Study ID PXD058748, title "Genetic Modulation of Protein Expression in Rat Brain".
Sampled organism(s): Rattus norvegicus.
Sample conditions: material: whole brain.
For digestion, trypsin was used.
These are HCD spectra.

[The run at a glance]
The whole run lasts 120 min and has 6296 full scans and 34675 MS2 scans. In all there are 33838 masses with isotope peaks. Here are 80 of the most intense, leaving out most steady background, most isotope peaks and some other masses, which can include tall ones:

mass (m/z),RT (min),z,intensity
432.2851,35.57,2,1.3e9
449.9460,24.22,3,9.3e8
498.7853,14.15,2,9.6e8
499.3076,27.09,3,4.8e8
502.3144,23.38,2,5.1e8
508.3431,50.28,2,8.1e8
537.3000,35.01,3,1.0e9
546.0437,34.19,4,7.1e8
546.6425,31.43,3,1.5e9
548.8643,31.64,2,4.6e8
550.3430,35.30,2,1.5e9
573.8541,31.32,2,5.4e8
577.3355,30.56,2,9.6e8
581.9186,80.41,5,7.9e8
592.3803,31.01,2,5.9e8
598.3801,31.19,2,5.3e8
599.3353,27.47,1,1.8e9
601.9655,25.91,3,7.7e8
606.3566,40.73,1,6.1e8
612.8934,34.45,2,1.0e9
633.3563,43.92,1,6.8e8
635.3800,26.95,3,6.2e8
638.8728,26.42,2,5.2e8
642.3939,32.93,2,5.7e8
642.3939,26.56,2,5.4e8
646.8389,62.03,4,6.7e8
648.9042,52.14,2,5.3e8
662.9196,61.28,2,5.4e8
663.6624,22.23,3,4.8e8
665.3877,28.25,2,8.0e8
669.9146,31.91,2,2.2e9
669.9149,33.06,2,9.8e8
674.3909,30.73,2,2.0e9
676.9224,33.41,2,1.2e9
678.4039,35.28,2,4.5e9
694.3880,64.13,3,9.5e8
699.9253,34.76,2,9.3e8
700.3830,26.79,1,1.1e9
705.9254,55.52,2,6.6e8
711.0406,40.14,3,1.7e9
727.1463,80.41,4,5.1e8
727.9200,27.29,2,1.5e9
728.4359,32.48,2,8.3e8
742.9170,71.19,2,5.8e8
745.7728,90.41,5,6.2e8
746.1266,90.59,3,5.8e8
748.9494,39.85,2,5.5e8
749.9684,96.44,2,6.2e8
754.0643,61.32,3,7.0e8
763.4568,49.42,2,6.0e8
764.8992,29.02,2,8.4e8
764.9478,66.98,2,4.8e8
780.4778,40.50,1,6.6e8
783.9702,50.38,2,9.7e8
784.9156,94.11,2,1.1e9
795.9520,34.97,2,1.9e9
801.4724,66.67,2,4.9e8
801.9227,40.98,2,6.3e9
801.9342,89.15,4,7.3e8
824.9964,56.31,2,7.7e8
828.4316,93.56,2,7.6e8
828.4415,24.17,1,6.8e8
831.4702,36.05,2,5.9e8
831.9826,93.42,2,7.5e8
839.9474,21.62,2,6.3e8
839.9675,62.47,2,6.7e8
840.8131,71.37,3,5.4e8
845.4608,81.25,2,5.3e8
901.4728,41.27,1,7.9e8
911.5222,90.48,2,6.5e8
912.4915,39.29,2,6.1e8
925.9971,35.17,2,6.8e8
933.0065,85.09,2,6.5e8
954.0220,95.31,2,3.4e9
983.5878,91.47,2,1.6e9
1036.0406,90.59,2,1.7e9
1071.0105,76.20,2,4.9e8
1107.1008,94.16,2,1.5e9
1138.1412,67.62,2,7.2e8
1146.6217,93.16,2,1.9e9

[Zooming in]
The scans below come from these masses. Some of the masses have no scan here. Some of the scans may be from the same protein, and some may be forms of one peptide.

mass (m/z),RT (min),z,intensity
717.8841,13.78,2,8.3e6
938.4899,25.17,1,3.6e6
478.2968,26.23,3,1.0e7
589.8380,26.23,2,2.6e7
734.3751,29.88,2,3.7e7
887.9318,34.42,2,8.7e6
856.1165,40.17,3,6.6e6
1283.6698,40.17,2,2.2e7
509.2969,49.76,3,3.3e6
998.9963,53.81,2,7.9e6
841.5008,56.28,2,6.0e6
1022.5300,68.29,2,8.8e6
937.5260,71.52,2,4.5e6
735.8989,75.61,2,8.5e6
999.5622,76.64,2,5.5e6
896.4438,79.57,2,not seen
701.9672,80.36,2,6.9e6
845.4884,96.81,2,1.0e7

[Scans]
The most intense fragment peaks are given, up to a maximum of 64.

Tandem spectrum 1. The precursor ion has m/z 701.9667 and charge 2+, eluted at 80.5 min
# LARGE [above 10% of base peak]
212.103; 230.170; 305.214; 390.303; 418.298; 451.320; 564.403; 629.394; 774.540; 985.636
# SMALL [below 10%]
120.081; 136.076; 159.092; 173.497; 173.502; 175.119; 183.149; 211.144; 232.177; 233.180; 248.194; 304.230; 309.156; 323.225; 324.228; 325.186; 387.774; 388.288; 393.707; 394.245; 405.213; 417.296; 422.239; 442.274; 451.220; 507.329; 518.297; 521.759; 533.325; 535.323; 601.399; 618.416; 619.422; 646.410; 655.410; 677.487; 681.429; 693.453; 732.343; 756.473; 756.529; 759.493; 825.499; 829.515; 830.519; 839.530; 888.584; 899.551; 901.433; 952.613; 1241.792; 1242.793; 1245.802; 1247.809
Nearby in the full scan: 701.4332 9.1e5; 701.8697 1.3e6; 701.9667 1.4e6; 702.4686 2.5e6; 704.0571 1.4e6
What each peak is: [(451.320, "y1 +K[TMTpro]"), (564.403, "y2 +L"), (677.487, "y3 +L"), (774.540, "y4 +P"), (387.774, "y4^2"), (888.584, "y5 +N"), (985.636, "y6 +P"), (418.298, "b1 +[TMTpro]-I"), (629.394, "b3 +PN"), (839.530, "b5 +PL"), (952.613, "b6 +L"), (756.529, "y4-H2O"), (390.303, "a1"), (601.399, "a3"), (693.453, "precursor-NH3^2"), (183.149, "int PL-CO"), (211.144, "int PL"), (212.103, "int PN"), (309.156, "int PNP"), (324.228, "int PLL"), (325.186, "int NPL"), (422.239, "int PNPL"), (535.323, "int PNPLL"), (305.214, "tag ion")]
Best match: [TMTpro]-IPNPLLK[TMTpro] (almost certain)
Source protein: Protein phosphatase 1 regulatory subunit 1A (Ppp1r1a, P19103)

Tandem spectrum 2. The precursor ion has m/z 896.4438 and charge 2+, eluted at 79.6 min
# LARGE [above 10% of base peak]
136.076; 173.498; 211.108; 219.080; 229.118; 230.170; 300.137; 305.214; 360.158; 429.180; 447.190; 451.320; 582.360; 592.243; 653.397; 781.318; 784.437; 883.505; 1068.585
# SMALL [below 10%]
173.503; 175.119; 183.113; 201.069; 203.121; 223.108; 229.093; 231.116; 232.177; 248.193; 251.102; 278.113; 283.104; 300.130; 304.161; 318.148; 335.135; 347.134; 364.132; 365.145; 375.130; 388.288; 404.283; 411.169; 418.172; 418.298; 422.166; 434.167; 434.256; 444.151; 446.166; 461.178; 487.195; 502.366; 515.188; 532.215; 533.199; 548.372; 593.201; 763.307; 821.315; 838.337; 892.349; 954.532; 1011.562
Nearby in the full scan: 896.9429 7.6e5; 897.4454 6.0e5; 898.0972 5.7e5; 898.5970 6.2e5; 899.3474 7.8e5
What each peak is: [(451.320, "y1 +K[TMTpro]"), (582.360, "y2 +M"), (653.397, "y3 +A"), (784.437, "y4 +M"), (883.505, "y5 +V"), (1011.562, "y7 +GA"), (1068.585, "y8 +G"), (229.118, "b2 +[Acetyl]-SV"), (360.158, "b3 +M"), (447.190, "b4 +S"), (781.318, "b7 +YNG"), (838.337, "b8 +G"), (211.108, "b2-H2O"), (429.180, "b4-H2O"), (592.243, "b5-H2O"), (763.307, "b7-H2O"), (821.315, "b8-NH3"), (892.349, "b9-NH3"), (201.069, "int MS-H2O"), (203.121, "int VM-CO"), (219.080, "int MS"), (223.108, "int SY-CO"), (229.093, "int NGG"), (231.116, "int VM"), (251.102, "int SY"), (278.113, "int YN"), (300.130, "int NGGA"), (300.137, "int VMS-H2O"), (318.148, "int VMS"), (335.135, "int YNG"), (347.134, "int SYN-H2O"), (365.145, "int SYN"), (422.166, "int SYNG"), (136.076, "immonium Y"), (305.214, "tag ion")]
Best match: [Acetyl]-SVMSYNGGAVMAMK[TMTpro] (almost certain)
Source protein: Proteasome subunit beta type-3 (Psmb3, P40112)

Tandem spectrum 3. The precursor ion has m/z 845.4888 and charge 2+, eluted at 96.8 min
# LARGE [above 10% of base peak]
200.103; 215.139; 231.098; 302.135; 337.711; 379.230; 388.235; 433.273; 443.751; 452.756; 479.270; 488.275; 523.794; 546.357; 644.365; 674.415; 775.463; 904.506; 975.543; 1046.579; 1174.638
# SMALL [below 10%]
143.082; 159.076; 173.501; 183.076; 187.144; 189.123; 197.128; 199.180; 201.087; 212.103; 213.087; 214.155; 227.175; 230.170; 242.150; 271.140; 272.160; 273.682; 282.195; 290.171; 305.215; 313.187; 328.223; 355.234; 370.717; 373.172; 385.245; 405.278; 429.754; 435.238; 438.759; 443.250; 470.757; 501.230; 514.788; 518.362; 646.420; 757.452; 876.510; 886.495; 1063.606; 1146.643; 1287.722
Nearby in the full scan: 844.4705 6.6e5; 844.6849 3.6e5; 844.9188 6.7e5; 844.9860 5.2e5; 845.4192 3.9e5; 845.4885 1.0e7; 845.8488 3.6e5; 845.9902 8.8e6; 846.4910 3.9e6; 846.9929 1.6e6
What each peak is: [(189.123, "y2 +GL"), (290.171, "y3 +T"), (433.273, "b1 +[TMTpro]-Q"), (546.357, "b2 +I"), (674.415, "b3 +Q"), (775.463, "b4 +T"), (904.506, "b5 +E"), (975.543, "b6 +A"), (1046.579, "b7 +A"), (1174.638, "b8 +Q"), (1287.722, "b9 +L"), (272.160, "y3-H2O"), (385.245, "y4-H2O"), (757.452, "b4-H2O"), (886.495, "b5-H2O"), (405.278, "a1"), (518.362, "a2"), (646.420, "a3"), (876.510, "a5"), (1146.643, "a8"), (271.140, "int AAQ"), (302.135, "int TEA"), (313.187, "int AQL"), (328.223, "int LLT"), (355.234, "int QLL"), (373.172, "int TEAA"), (305.215, "tag ion")]
Best match: [TMTpro]-QIQTEAAQLLTGL (almost certain)
Source protein: Regulator of microtubule dynamics protein 1 (Rmdn1, Q4G069)

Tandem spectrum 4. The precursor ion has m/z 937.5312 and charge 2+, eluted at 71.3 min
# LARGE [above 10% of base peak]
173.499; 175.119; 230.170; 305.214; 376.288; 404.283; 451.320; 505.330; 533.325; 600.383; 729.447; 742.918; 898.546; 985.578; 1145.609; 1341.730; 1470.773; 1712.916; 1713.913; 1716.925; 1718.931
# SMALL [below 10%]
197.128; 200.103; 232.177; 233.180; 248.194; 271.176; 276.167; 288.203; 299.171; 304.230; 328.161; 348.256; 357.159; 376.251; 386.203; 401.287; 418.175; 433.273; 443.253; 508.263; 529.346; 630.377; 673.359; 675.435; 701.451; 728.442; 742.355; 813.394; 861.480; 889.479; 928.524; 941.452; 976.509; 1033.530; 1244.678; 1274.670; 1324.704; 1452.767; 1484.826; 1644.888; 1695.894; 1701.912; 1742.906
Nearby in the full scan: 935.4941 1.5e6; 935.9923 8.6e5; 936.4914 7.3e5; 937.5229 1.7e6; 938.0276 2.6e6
What each peak is: [(175.119, "y1 +R"), (288.203, "y2 +L"), (401.287, "y3 +I"), (529.346, "y4 +Q"), (600.383, "y5 +A"), (728.442, "y6 +Q"), (898.546, "y8 +GL"), (985.578, "y9 +S"), (1145.609, "y10 +C[Carbamidomethyl]"), (1244.678, "y11 +V"), (1341.730, "y12 +P"), (1470.773, "y13 +E"), (404.283, "b1 +[TMTpro]-V"), (533.325, "b2 +E"), (630.377, "b3 +P"), (729.447, "b4 +V"), (889.479, "b5 +C[Carbamidomethyl]"), (976.509, "b6 +S"), (1033.530, "b7 +G"), (1274.670, "b9 +LQ"), (271.176, "y2-NH3"), (1324.704, "y12-NH3"), (1452.767, "y13-H2O"), (376.288, "a1"), (505.330, "a2"), (701.451, "a4"), (861.480, "a5"), (928.524, "precursor-H2O^2"), (197.128, "int PV"), (200.103, "int QA"), (299.171, "int GLQ"), (328.161, "int QAQ"), (357.159, "int PVC[Carbamidomethyl]"), (386.203, "int SGLQ"), (418.175, "int C[Carbamidomethyl]SGL"), (305.214, "tag ion")]
Best match: [TMTpro]-VEPVC[Carbamidomethyl]SGLQAQILR (almost certain)
Source protein: MICOS complex subunit Mic25 (Chchd6, D4A7N1)

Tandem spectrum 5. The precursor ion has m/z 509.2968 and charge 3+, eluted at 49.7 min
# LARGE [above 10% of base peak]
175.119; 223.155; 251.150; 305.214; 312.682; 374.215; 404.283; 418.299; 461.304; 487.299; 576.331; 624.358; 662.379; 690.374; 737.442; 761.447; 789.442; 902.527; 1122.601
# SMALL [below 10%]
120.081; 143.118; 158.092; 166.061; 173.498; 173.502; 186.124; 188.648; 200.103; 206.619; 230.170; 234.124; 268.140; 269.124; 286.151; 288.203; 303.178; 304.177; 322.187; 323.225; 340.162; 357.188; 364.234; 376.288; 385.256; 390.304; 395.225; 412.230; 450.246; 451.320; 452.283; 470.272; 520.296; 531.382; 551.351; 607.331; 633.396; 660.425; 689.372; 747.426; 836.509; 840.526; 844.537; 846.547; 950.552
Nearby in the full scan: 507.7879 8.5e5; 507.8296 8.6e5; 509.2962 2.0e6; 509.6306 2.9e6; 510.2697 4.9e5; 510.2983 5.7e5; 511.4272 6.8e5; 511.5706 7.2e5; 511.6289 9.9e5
What each peak is: [(175.119, "y1 +R"), (303.178, "y2 +Q"), (374.215, "y3 +A"), (487.299, "y4 +L"), (624.358, "y5 +H"), (312.682, "y5^2"), (737.442, "y6 +L"), (836.509, "y7 +V"), (950.552, "y8 +N"), (1122.601, "y10 +GD"), (404.283, "b1 +[TMTpro]-V"), (461.304, "b2 +G"), (576.331, "b3 +D"), (690.374, "b4 +N"), (789.442, "b5 +V"), (902.527, "b6 +L"), (520.296, "b7^2 +H"), (158.092, "y1-NH3"), (286.151, "y2-NH3"), (357.188, "y3-NH3"), (470.272, "y4-NH3"), (607.331, "y5-NH3"), (376.288, "a1"), (662.379, "a4"), (761.447, "a5"), (200.103, "int AQ"), (223.155, "int LH-CO"), (251.150, "int LH"), (322.187, "int HLA"), (364.234, "int LHL"), (450.246, "int HLAQ"), (305.214, "tag ion")]
Best match: [TMTpro]-VGDNVLHLAQR (almost certain)
Source protein: Ferredoxin-2, mitochondrial (Fdx2, A6JNN6)

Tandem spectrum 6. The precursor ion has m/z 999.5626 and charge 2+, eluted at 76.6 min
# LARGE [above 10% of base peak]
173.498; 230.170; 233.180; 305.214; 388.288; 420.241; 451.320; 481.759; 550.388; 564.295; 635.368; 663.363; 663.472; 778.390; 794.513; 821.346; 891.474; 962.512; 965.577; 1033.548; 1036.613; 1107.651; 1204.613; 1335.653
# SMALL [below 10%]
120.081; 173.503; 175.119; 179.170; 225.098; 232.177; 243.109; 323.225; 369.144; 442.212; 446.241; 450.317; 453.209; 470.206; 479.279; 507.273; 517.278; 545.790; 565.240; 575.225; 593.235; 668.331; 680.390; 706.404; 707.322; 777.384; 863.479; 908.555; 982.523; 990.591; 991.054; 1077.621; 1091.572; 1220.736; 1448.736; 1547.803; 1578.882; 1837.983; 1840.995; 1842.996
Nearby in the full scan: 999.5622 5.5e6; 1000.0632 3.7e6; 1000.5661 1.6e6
What each peak is: [(451.320, "y1 +K[TMTpro]"), (550.388, "y2 +V"), (663.472, "y3 +L"), (794.513, "y4 +M"), (908.555, "y5 +N"), (965.577, "y6 +G"), (1036.613, "y7 +A"), (1107.651, "y8 +A"), (1220.736, "y9 +I"), (1578.882, "y13"), (420.241, "b1 +[TMTpro]-D"), (507.273, "b2 +S"), (564.295, "b3 +G"), (663.363, "b4 +V"), (778.390, "b5 +D"), (891.474, "b6 +I"), (962.512, "b7 +A"), (1033.548, "b8 +A"), (1204.613, "b10 +GN"), (1335.653, "b11 +M"), (1448.736, "b12 +L"), (1547.803, "b13 +V"), (479.279, "a2"), (635.368, "a4"), (863.479, "a6"), (991.054, "precursor-NH3^2"), (243.109, "int AGN"), (305.214, "tag ion")]
Best match: [TMTpro]-DSGVDIAAGNMLVK[TMTpro] (almost certain)
Source protein: Trifunctional purine biosynthetic protein adenosine-3 (Gart, A6JLG8)

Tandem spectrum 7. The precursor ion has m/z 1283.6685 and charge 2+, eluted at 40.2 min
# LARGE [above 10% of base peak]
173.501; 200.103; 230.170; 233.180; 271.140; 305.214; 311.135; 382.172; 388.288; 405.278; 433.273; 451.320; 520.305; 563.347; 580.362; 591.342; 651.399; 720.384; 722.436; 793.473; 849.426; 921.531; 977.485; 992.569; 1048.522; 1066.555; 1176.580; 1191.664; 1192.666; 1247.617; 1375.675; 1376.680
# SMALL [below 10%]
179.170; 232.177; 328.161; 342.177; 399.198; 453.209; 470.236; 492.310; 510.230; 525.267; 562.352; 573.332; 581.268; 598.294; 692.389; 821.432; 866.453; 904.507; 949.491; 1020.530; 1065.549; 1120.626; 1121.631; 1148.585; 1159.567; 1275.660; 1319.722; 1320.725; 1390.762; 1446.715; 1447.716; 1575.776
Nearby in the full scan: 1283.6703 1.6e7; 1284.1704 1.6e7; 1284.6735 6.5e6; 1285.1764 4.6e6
What each peak is: [(451.320, "y1 +K[TMTpro]"), (580.362, "y2 +E"), (651.399, "y3 +A"), (722.436, "y4 +A"), (793.473, "y5 +A"), (921.531, "y6 +Q"), (992.569, "y7 +A"), (1120.626, "y8 +Q"), (1191.664, "y9 +A"), (1319.722, "y10 +Q"), (1390.762, "y11 +A"), (433.273, "b1 +[TMTpro]-Q"), (520.305, "b2 +S"), (591.342, "b3 +A"), (720.384, "b4 +E"), (849.426, "b5 +E"), (977.485, "b6 +Q"), (1048.522, "b7 +A"), (1176.580, "b8 +Q"), (1247.617, "b9 +A"), (1375.675, "b10 +Q"), (1446.715, "b11 +A"), (562.352, "y2-H2O"), (904.507, "y6-NH3"), (573.332, "b3-H2O"), (405.278, "a1"), (492.310, "a2"), (563.347, "a3"), (692.389, "a4"), (821.432, "a5"), (949.491, "a6"), (1020.530, "a7"), (1148.585, "a8"), (200.103, "int QA"), (271.140, "int AQA"), (328.161, "int QAQ"), (342.177, "int AQAA"), (399.198, "int QAQA"), (305.214, "tag ion"), (1121.631, "y8 M+1"), (1192.666, "y9 M+1"), (1320.725, "y10 M+1"), (1376.680, "b10 M+1"), (1447.716, "b11 M+1")]
Best match: [TMTpro]-QSAEEQAQAQAQAQAAAEK[TMTpro] (almost certain)
Source protein: Plectin (Plec, P30427)

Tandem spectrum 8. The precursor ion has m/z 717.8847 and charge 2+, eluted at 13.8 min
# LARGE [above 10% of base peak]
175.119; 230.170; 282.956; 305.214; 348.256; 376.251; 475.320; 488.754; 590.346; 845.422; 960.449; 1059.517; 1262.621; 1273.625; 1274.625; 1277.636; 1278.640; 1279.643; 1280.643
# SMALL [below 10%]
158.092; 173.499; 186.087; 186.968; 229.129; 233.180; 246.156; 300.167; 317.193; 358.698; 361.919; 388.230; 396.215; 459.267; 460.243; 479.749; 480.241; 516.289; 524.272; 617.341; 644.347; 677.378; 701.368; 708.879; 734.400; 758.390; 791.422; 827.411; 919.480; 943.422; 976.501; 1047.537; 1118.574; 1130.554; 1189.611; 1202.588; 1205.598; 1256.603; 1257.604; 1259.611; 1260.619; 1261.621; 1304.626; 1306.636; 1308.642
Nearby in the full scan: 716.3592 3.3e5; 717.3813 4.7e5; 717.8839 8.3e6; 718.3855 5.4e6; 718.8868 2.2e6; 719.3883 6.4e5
What each peak is: [(175.119, "y1 +R"), (246.156, "y2 +A"), (317.193, "y3 +A"), (388.230, "y4 +A"), (459.267, "y5 +A"), (516.289, "y6 +G"), (644.347, "y7 +Q"), (701.368, "y8 +G"), (758.390, "y9 +G"), (845.422, "y10 +S"), (960.449, "y11 +D"), (1059.517, "y12 +V"), (376.251, "b1 +[TMTpro]-A"), (475.320, "b2 +V"), (590.346, "b3 +D"), (677.378, "b4 +S"), (734.400, "b5 +G"), (791.422, "b6 +G"), (919.480, "b7 +Q"), (976.501, "b8 +G"), (1047.537, "b9 +A"), (1118.574, "b10 +A"), (1189.611, "b11 +A"), (158.092, "y1-NH3"), (229.129, "y2-NH3"), (300.167, "y3-NH3"), (827.411, "y10-H2O"), (943.422, "y11-NH3"), (348.256, "a1"), (708.879, "precursor-H2O^2"), (186.087, "int GQ"), (305.214, "tag ion")]
Best match: [TMTpro]-AVDSGGQGAAAAR (almost certain)
Source protein: Ubiquitin carboxyl-terminal hydrolase (Mindy2, A0ABK0M6W4)

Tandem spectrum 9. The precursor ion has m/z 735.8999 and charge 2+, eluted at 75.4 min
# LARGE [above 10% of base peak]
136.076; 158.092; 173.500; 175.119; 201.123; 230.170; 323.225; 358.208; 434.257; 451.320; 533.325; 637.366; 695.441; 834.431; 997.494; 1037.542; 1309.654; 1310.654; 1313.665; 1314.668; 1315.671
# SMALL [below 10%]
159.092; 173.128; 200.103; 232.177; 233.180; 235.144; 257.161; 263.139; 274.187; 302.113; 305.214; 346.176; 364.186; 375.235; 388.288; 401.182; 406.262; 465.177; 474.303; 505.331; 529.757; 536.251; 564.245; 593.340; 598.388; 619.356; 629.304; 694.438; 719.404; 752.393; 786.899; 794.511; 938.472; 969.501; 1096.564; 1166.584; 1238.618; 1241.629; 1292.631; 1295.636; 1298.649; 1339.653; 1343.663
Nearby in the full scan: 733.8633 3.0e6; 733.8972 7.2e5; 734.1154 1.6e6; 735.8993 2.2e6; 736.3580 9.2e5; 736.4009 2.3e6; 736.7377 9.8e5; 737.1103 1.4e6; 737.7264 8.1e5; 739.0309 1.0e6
What each peak is: [(175.119, "y1 +R"), (274.187, "y2 +V"), (375.235, "y3 +T"), (474.303, "y4 +V"), (637.366, "y5 +Y"), (752.393, "y6 +D"), (938.472, "y7 +W"), (1037.542, "y8 +V"), (434.257, "b1 +[TMTpro]-E"), (533.325, "b2 +V"), (719.404, "b3 +W"), (834.431, "b4 +D"), (997.494, "b5 +Y"), (1096.564, "b6 +V"), (158.092, "y1-NH3"), (257.161, "y2-NH3"), (358.208, "y3-NH3"), (619.356, "y5-H2O"), (406.262, "a1"), (505.331, "a2"), (969.501, "a5"), (173.128, "int VT-CO"), (201.123, "int VT"), (235.144, "int YV-CO"), (263.139, "int YV"), (302.113, "int WD"), (346.176, "int YVT-H2O"), (364.186, "int YVT"), (401.182, "int VWD"), (465.177, "int WDY"), (564.245, "int VWDY"), (136.076, "immonium Y"), (159.092, "immonium W"), (305.214, "tag ion")]
Best match: [TMTpro]-EVWDYVTVR (almost certain)
Source protein: Retinoid-inducible serine carboxypeptidase (Scpep1, Q920A6)

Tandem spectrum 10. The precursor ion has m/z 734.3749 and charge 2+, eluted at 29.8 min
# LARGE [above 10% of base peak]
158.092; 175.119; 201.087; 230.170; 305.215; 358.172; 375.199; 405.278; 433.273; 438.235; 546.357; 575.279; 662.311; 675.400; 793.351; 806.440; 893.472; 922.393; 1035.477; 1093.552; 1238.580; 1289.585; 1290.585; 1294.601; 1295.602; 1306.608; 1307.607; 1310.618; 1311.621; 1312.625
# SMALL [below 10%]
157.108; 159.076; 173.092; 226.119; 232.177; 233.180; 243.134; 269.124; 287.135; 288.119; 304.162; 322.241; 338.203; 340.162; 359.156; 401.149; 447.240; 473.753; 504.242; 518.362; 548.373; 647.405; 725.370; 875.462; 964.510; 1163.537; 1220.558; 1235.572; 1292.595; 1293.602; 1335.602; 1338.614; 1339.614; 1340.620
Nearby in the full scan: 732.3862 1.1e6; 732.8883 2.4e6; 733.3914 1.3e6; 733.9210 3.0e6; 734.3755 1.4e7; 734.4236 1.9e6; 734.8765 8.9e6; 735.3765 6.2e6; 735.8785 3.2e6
What each peak is: [(175.119, "y1 +R"), (304.162, "y2 +E"), (375.199, "y3 +A"), (504.242, "y4 +E"), (575.279, "y5 +A"), (662.311, "y6 +S"), (793.351, "y7 +M"), (922.393, "y8 +E"), (1035.477, "y9 +L"), (433.273, "b1 +[TMTpro]-Q"), (546.357, "b2 +L"), (675.400, "b3 +E"), (806.440, "b4 +M"), (893.472, "b5 +S"), (964.510, "b6 +A"), (1093.552, "b7 +E"), (157.108, "y1-H2O"), (158.092, "y1-NH3"), (287.135, "y2-NH3"), (358.172, "y3-NH3"), (875.462, "b5-H2O"), (405.278, "a1"), (518.362, "a2"), (647.405, "a3"), (725.370, "precursor-H2O^2"), (159.076, "int SA"), (173.092, "int AE-CO"), (201.087, "int AE"), (243.134, "int LE"), (288.119, "int SAE"), (359.156, "int SAEA"), (305.215, "tag ion")]
Best match: [TMTpro]-QLEMSAEAER (almost certain)
Source protein: Plectin (Plec, P30427)

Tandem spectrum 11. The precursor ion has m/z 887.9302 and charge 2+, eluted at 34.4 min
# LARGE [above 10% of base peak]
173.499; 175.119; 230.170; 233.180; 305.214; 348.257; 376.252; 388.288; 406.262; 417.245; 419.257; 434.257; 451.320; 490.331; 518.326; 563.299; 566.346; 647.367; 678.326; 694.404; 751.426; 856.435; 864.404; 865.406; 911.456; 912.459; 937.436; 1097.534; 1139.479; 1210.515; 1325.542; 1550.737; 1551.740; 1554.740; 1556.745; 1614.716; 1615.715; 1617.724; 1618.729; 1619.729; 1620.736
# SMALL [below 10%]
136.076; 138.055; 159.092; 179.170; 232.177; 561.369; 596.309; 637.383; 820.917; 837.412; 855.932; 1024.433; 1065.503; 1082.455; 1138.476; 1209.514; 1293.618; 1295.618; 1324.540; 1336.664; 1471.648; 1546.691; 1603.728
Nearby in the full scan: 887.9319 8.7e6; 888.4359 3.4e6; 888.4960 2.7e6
What each peak is: [(451.320, "y1 +K[TMTpro]"), (566.346, "y2 +D"), (637.383, "y3 +A"), (694.404, "y4 +G"), (751.426, "y5 +G"), (911.456, "y6 +C[Carbamidomethyl]"), (1097.534, "y7 +W"), (434.257, "b1 +[TMTpro]-E"), (563.299, "b2 +E"), (678.326, "b3 +D"), (864.404, "b4 +W"), (1024.433, "b5 +C[Carbamidomethyl]"), (1138.476, "b7 +GG"), (1209.514, "b8 +A"), (1324.540, "b9 +D"), (406.262, "a1"), (159.092, "immonium W"), (305.214, "tag ion"), (865.406, "b4 M+1"), (1210.515, "b8 M+1")]
Best match: [TMTpro]-EEDWC[Carbamidomethyl]GGADK[TMTpro] (almost certain)
Source protein: Triple functional domain protein (Trio, F1M0Z1)

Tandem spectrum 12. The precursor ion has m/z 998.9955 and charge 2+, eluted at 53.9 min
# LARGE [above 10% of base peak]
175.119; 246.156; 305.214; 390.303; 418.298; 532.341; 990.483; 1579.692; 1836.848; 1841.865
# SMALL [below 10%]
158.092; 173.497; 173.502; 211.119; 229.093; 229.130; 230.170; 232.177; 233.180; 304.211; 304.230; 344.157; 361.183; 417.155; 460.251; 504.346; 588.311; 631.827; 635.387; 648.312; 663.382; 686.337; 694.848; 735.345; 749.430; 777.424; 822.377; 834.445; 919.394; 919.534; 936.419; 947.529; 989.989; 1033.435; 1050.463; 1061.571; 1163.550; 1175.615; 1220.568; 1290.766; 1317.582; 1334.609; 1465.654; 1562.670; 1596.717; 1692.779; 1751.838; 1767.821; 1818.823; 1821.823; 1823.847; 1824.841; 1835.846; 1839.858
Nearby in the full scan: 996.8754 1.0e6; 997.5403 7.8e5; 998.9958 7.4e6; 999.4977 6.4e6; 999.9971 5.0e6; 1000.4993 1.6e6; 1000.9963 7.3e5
What each peak is: [(175.119, "y1 +R"), (246.156, "y2 +A"), (361.183, "y3 +D"), (460.251, "y4 +V"), (648.312, "y6 +GM"), (735.345, "y7 +S"), (822.377, "y8 +S"), (936.419, "y9 +N"), (1050.463, "y10 +N"), (1163.550, "y11 +I"), (1220.568, "y12 +G"), (1334.609, "y13 +N"), (1465.654, "y14 +M"), (1579.692, "y15 +N"), (418.298, "b1 +[TMTpro]-I"), (532.341, "b2 +N"), (663.382, "b3 +M"), (777.424, "b4 +N"), (834.445, "b5 +G"), (947.529, "b6 +I"), (1061.571, "b7 +N"), (1175.615, "b8 +N"), (1751.838, "b14"), (158.092, "y1-NH3"), (229.130, "y2-NH3"), (344.157, "y3-NH3"), (919.394, "y9-NH3"), (1033.435, "y10-NH3"), (1317.582, "y13-NH3"), (1562.670, "y15-NH3"), (390.303, "a1"), (504.346, "a2"), (635.387, "a3"), (749.430, "a4"), (919.534, "a6"), (989.989, "precursor-H2O^2"), (990.483, "precursor-NH3^2"), (229.093, "int NN"), (417.155, "int NMNG"), (305.214, "tag ion")]
Best match: [TMTpro]-INMNGINNSSGMVDAR (almost certain)
Source protein: Ubiquitin-conjugating enzyme E2 variant 2 (Ube2v2, Q7M767)

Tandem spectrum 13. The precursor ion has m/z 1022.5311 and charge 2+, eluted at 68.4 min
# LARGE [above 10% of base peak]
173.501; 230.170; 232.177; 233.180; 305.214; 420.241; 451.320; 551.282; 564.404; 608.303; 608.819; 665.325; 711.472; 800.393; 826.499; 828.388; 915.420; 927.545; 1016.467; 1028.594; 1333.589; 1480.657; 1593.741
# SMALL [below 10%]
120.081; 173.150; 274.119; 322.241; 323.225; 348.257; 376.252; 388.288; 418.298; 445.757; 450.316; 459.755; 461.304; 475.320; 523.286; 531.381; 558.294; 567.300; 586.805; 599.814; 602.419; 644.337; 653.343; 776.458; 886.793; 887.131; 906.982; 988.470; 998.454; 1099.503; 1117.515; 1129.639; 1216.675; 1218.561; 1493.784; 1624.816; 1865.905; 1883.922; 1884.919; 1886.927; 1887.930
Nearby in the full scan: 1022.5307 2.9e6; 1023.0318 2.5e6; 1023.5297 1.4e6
What each peak is: [(451.320, "y1 +K[TMTpro]"), (564.404, "y2 +I"), (711.472, "y3 +F"), (826.499, "y4 +D"), (927.545, "y5 +T"), (1028.594, "y6 +T"), (1129.639, "y7 +T"), (1216.675, "y8 +S"), (1493.784, "y11 +GGY"), (1624.816, "y12 +M"), (420.241, "b1 +[TMTpro]-D"), (551.282, "b2 +M"), (608.303, "b3 +G"), (665.325, "b4 +G"), (828.388, "b5 +Y"), (915.420, "b6 +S"), (1016.467, "b7 +T"), (1117.515, "b8 +T"), (1218.561, "b9 +T"), (1333.589, "b10 +D"), (1480.657, "b11 +F"), (1593.741, "b12 +I"), (998.454, "b7-H2O"), (1099.503, "b8-H2O"), (523.286, "a2"), (800.393, "a5"), (988.470, "a7"), (120.081, "immonium F"), (305.214, "tag ion")]
Best match: [TMTpro]-DMGGYSTTTDFIK[TMTpro] (almost certain)
Source protein: Isocitrate dehydrogenase [NAD] subunit beta, mitochondrial (Idh3B, Q68FX0)

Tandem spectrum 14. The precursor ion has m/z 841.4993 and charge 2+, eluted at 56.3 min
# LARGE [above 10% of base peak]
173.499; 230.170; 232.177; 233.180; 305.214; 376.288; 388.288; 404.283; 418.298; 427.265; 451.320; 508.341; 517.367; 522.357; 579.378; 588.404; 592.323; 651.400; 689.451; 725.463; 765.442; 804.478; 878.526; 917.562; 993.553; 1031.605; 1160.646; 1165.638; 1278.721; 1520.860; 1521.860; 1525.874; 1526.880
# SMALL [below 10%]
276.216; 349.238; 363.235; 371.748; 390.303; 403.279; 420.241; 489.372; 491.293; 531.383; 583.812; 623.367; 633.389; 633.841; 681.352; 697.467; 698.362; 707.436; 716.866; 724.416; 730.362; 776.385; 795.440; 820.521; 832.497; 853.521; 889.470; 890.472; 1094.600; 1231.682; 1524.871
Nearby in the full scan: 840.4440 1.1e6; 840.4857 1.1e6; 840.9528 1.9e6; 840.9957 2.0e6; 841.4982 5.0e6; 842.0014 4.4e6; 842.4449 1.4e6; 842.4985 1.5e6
What each peak is: [(451.320, "y1 +K[TMTpro]"), (522.357, "y2 +A"), (651.400, "y3 +E"), (765.442, "y4 +N"), (878.526, "y5 +I"), (993.553, "y6 +D"), (1094.600, "y7 +T"), (1165.638, "y8 +A"), (1278.721, "y9 +I"), (404.283, "b1 +[TMTpro]-V"), (517.367, "b2 +I"), (588.404, "b3 +A"), (689.451, "b4 +T"), (804.478, "b5 +D"), (917.562, "b6 +I"), (1031.605, "b7 +N"), (1160.646, "b8 +E"), (1231.682, "b9 +A"), (633.389, "y3-H2O"), (376.288, "a1"), (489.372, "a2"), (832.497, "precursor-H2O^2"), (305.214, "tag ion")]
Best match: [TMTpro]-VIATDINEAK[TMTpro] (almost certain)
Source protein: Dehydrogenase/reductase SDR family member 6 (Bdh2, D4A1J4)
Likely interfering peptide: [TMTpro]-LLGHQQSDM[Oxidation]ELEIQQK[TMTpro] (3+), giving b2 531.383, y2 579.378, y3 707.436, b4 725.463, y4 820.521, b5 853.521

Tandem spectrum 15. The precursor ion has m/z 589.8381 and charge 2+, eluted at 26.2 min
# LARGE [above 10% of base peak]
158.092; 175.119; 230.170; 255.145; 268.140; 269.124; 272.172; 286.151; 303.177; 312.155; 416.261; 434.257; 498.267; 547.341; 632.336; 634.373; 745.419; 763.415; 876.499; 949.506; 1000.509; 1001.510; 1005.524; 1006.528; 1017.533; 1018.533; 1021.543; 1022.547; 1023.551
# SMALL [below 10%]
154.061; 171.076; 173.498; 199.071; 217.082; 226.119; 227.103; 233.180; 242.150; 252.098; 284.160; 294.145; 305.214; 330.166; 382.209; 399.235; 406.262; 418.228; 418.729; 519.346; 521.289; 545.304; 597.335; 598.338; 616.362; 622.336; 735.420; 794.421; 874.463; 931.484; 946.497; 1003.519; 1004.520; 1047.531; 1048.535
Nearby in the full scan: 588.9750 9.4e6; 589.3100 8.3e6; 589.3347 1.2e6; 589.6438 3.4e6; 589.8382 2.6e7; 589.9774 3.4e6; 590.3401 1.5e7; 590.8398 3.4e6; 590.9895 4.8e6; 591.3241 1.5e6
What each peak is: [(175.119, "y1 +R"), (303.177, "y2 +Q"), (416.261, "y3 +I"), (545.304, "y4 +E"), (632.336, "y5 +S"), (745.419, "y6 +I"), (434.257, "b1 +[TMTpro]-E"), (547.341, "b2 +I"), (634.373, "b3 +S"), (763.415, "b4 +E"), (876.499, "b5 +I"), (158.092, "y1-NH3"), (286.151, "y2-NH3"), (399.235, "y3-NH3"), (616.362, "b3-H2O"), (406.262, "a1"), (519.346, "a2"), (735.420, "a4"), (312.155, "int ISE-H2O"), (330.166, "int ISE"), (305.214, "tag ion")]
Best match: [TMTpro]-EISEIQR (almost certain)
Source protein: Ubiquitin carboxyl-terminal hydrolase (Mindy2, A0ABK0M6W4)

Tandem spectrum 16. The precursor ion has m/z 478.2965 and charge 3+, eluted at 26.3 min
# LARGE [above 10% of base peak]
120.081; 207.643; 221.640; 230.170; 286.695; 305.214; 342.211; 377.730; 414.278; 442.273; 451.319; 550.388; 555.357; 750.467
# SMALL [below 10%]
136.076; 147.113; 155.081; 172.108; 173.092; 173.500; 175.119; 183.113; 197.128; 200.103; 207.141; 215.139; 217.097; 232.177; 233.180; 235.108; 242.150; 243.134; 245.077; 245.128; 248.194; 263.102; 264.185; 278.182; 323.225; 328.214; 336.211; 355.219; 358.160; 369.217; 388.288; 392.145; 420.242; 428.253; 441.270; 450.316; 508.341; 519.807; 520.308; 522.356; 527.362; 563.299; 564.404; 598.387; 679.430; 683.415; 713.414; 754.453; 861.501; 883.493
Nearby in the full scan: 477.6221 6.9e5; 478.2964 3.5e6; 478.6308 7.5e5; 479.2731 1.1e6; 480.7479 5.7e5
What each peak is: [(451.319, "y1 +K[TMTpro]"), (550.388, "y2 +V"), (679.430, "y3 +E"), (750.467, "y4 +A"), (442.273, "b1 +[TMTpro]-H"), (221.640, "b1^2"), (555.357, "b2 +L"), (278.182, "b2^2"), (683.415, "b3 +Q"), (342.211, "b3^2"), (754.453, "b4 +A"), (377.730, "b4^2"), (883.493, "b5 +E"), (861.501, "y5-NH3"), (369.217, "b4-NH3^2"), (414.278, "a1"), (527.362, "a2"), (172.108, "int QA-CO"), (200.103, "int QA"), (242.150, "int LQ"), (305.214, "tag ion")]
Best match: [TMTpro]-HLQAEVK[TMTpro] (almost certain)
Source protein: Triple functional domain protein (Trio, F1M0Z1) (or a close relative)

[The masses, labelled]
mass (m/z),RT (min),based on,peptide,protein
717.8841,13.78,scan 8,[TMTpro]-AVDSGGQGAAAAR,Mindy2
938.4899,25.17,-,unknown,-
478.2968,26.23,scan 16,[TMTpro]-HLQAEVK[TMTpro],Trio (or a close relative)
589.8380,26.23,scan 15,[TMTpro]-EISEIQR,Mindy2
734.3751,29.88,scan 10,[TMTpro]-QLEMSAEAER,Plec
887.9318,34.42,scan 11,[TMTpro]-EEDWC[Carbamidomethyl]GGADK[TMTpro],Trio
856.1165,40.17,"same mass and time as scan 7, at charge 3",[TMTpro]-QSAEEQAQAQAQAQAAAEK[TMTpro],Plec
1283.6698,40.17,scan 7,[TMTpro]-QSAEEQAQAQAQAQAAAEK[TMTpro],Plec
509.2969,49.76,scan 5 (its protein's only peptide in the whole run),[TMTpro]-VGDNVLHLAQR,Fdx2 (rests on one peptide)
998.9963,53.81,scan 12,[TMTpro]-INMNGINNSSGMVDAR,Ube2v2
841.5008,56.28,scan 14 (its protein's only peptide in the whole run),[TMTpro]-VIATDINEAK[TMTpro],Bdh2 (rests on one peptide)
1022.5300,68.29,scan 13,[TMTpro]-DMGGYSTTTDFIK[TMTpro],Idh3B
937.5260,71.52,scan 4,[TMTpro]-VEPVC[Carbamidomethyl]SGLQAQILR,Chchd6
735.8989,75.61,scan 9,[TMTpro]-EVWDYVTVR,Scpep1
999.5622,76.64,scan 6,[TMTpro]-DSGVDIAAGNMLVK[TMTpro],Gart
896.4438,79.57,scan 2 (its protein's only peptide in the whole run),[Acetyl]-SVMSYNGGAVMAMK[TMTpro],Psmb3 (rests on one peptide)
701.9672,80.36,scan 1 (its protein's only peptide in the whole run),[TMTpro]-IPNPLLK[TMTpro],Ppp1r1a (rests on one peptide)
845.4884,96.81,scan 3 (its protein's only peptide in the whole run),[TMTpro]-QIQTEAAQLLTGL,Rmdn1 (rests on one peptide)

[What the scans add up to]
- Scans 7 and 10: 2 peptides of Plectin (Plec, P30427). These scans cover residues 2259-2277 and 2515-2524 of its 4687 residues.
- Scans 8 and 15: 2 peptides of Ubiquitin carboxyl-terminal hydrolase (Mindy2, A0ABK0M6W4). These scans cover residues 41-53 and 286-292 of its 623 residues.
- Scans 11 and 16: 2 peptides of Triple functional domain protein (Trio, F1M0Z1). These scans cover residues 911-917 and 1037-1046 of its 3100 residues. 1 of the peptides could also come from a close relative.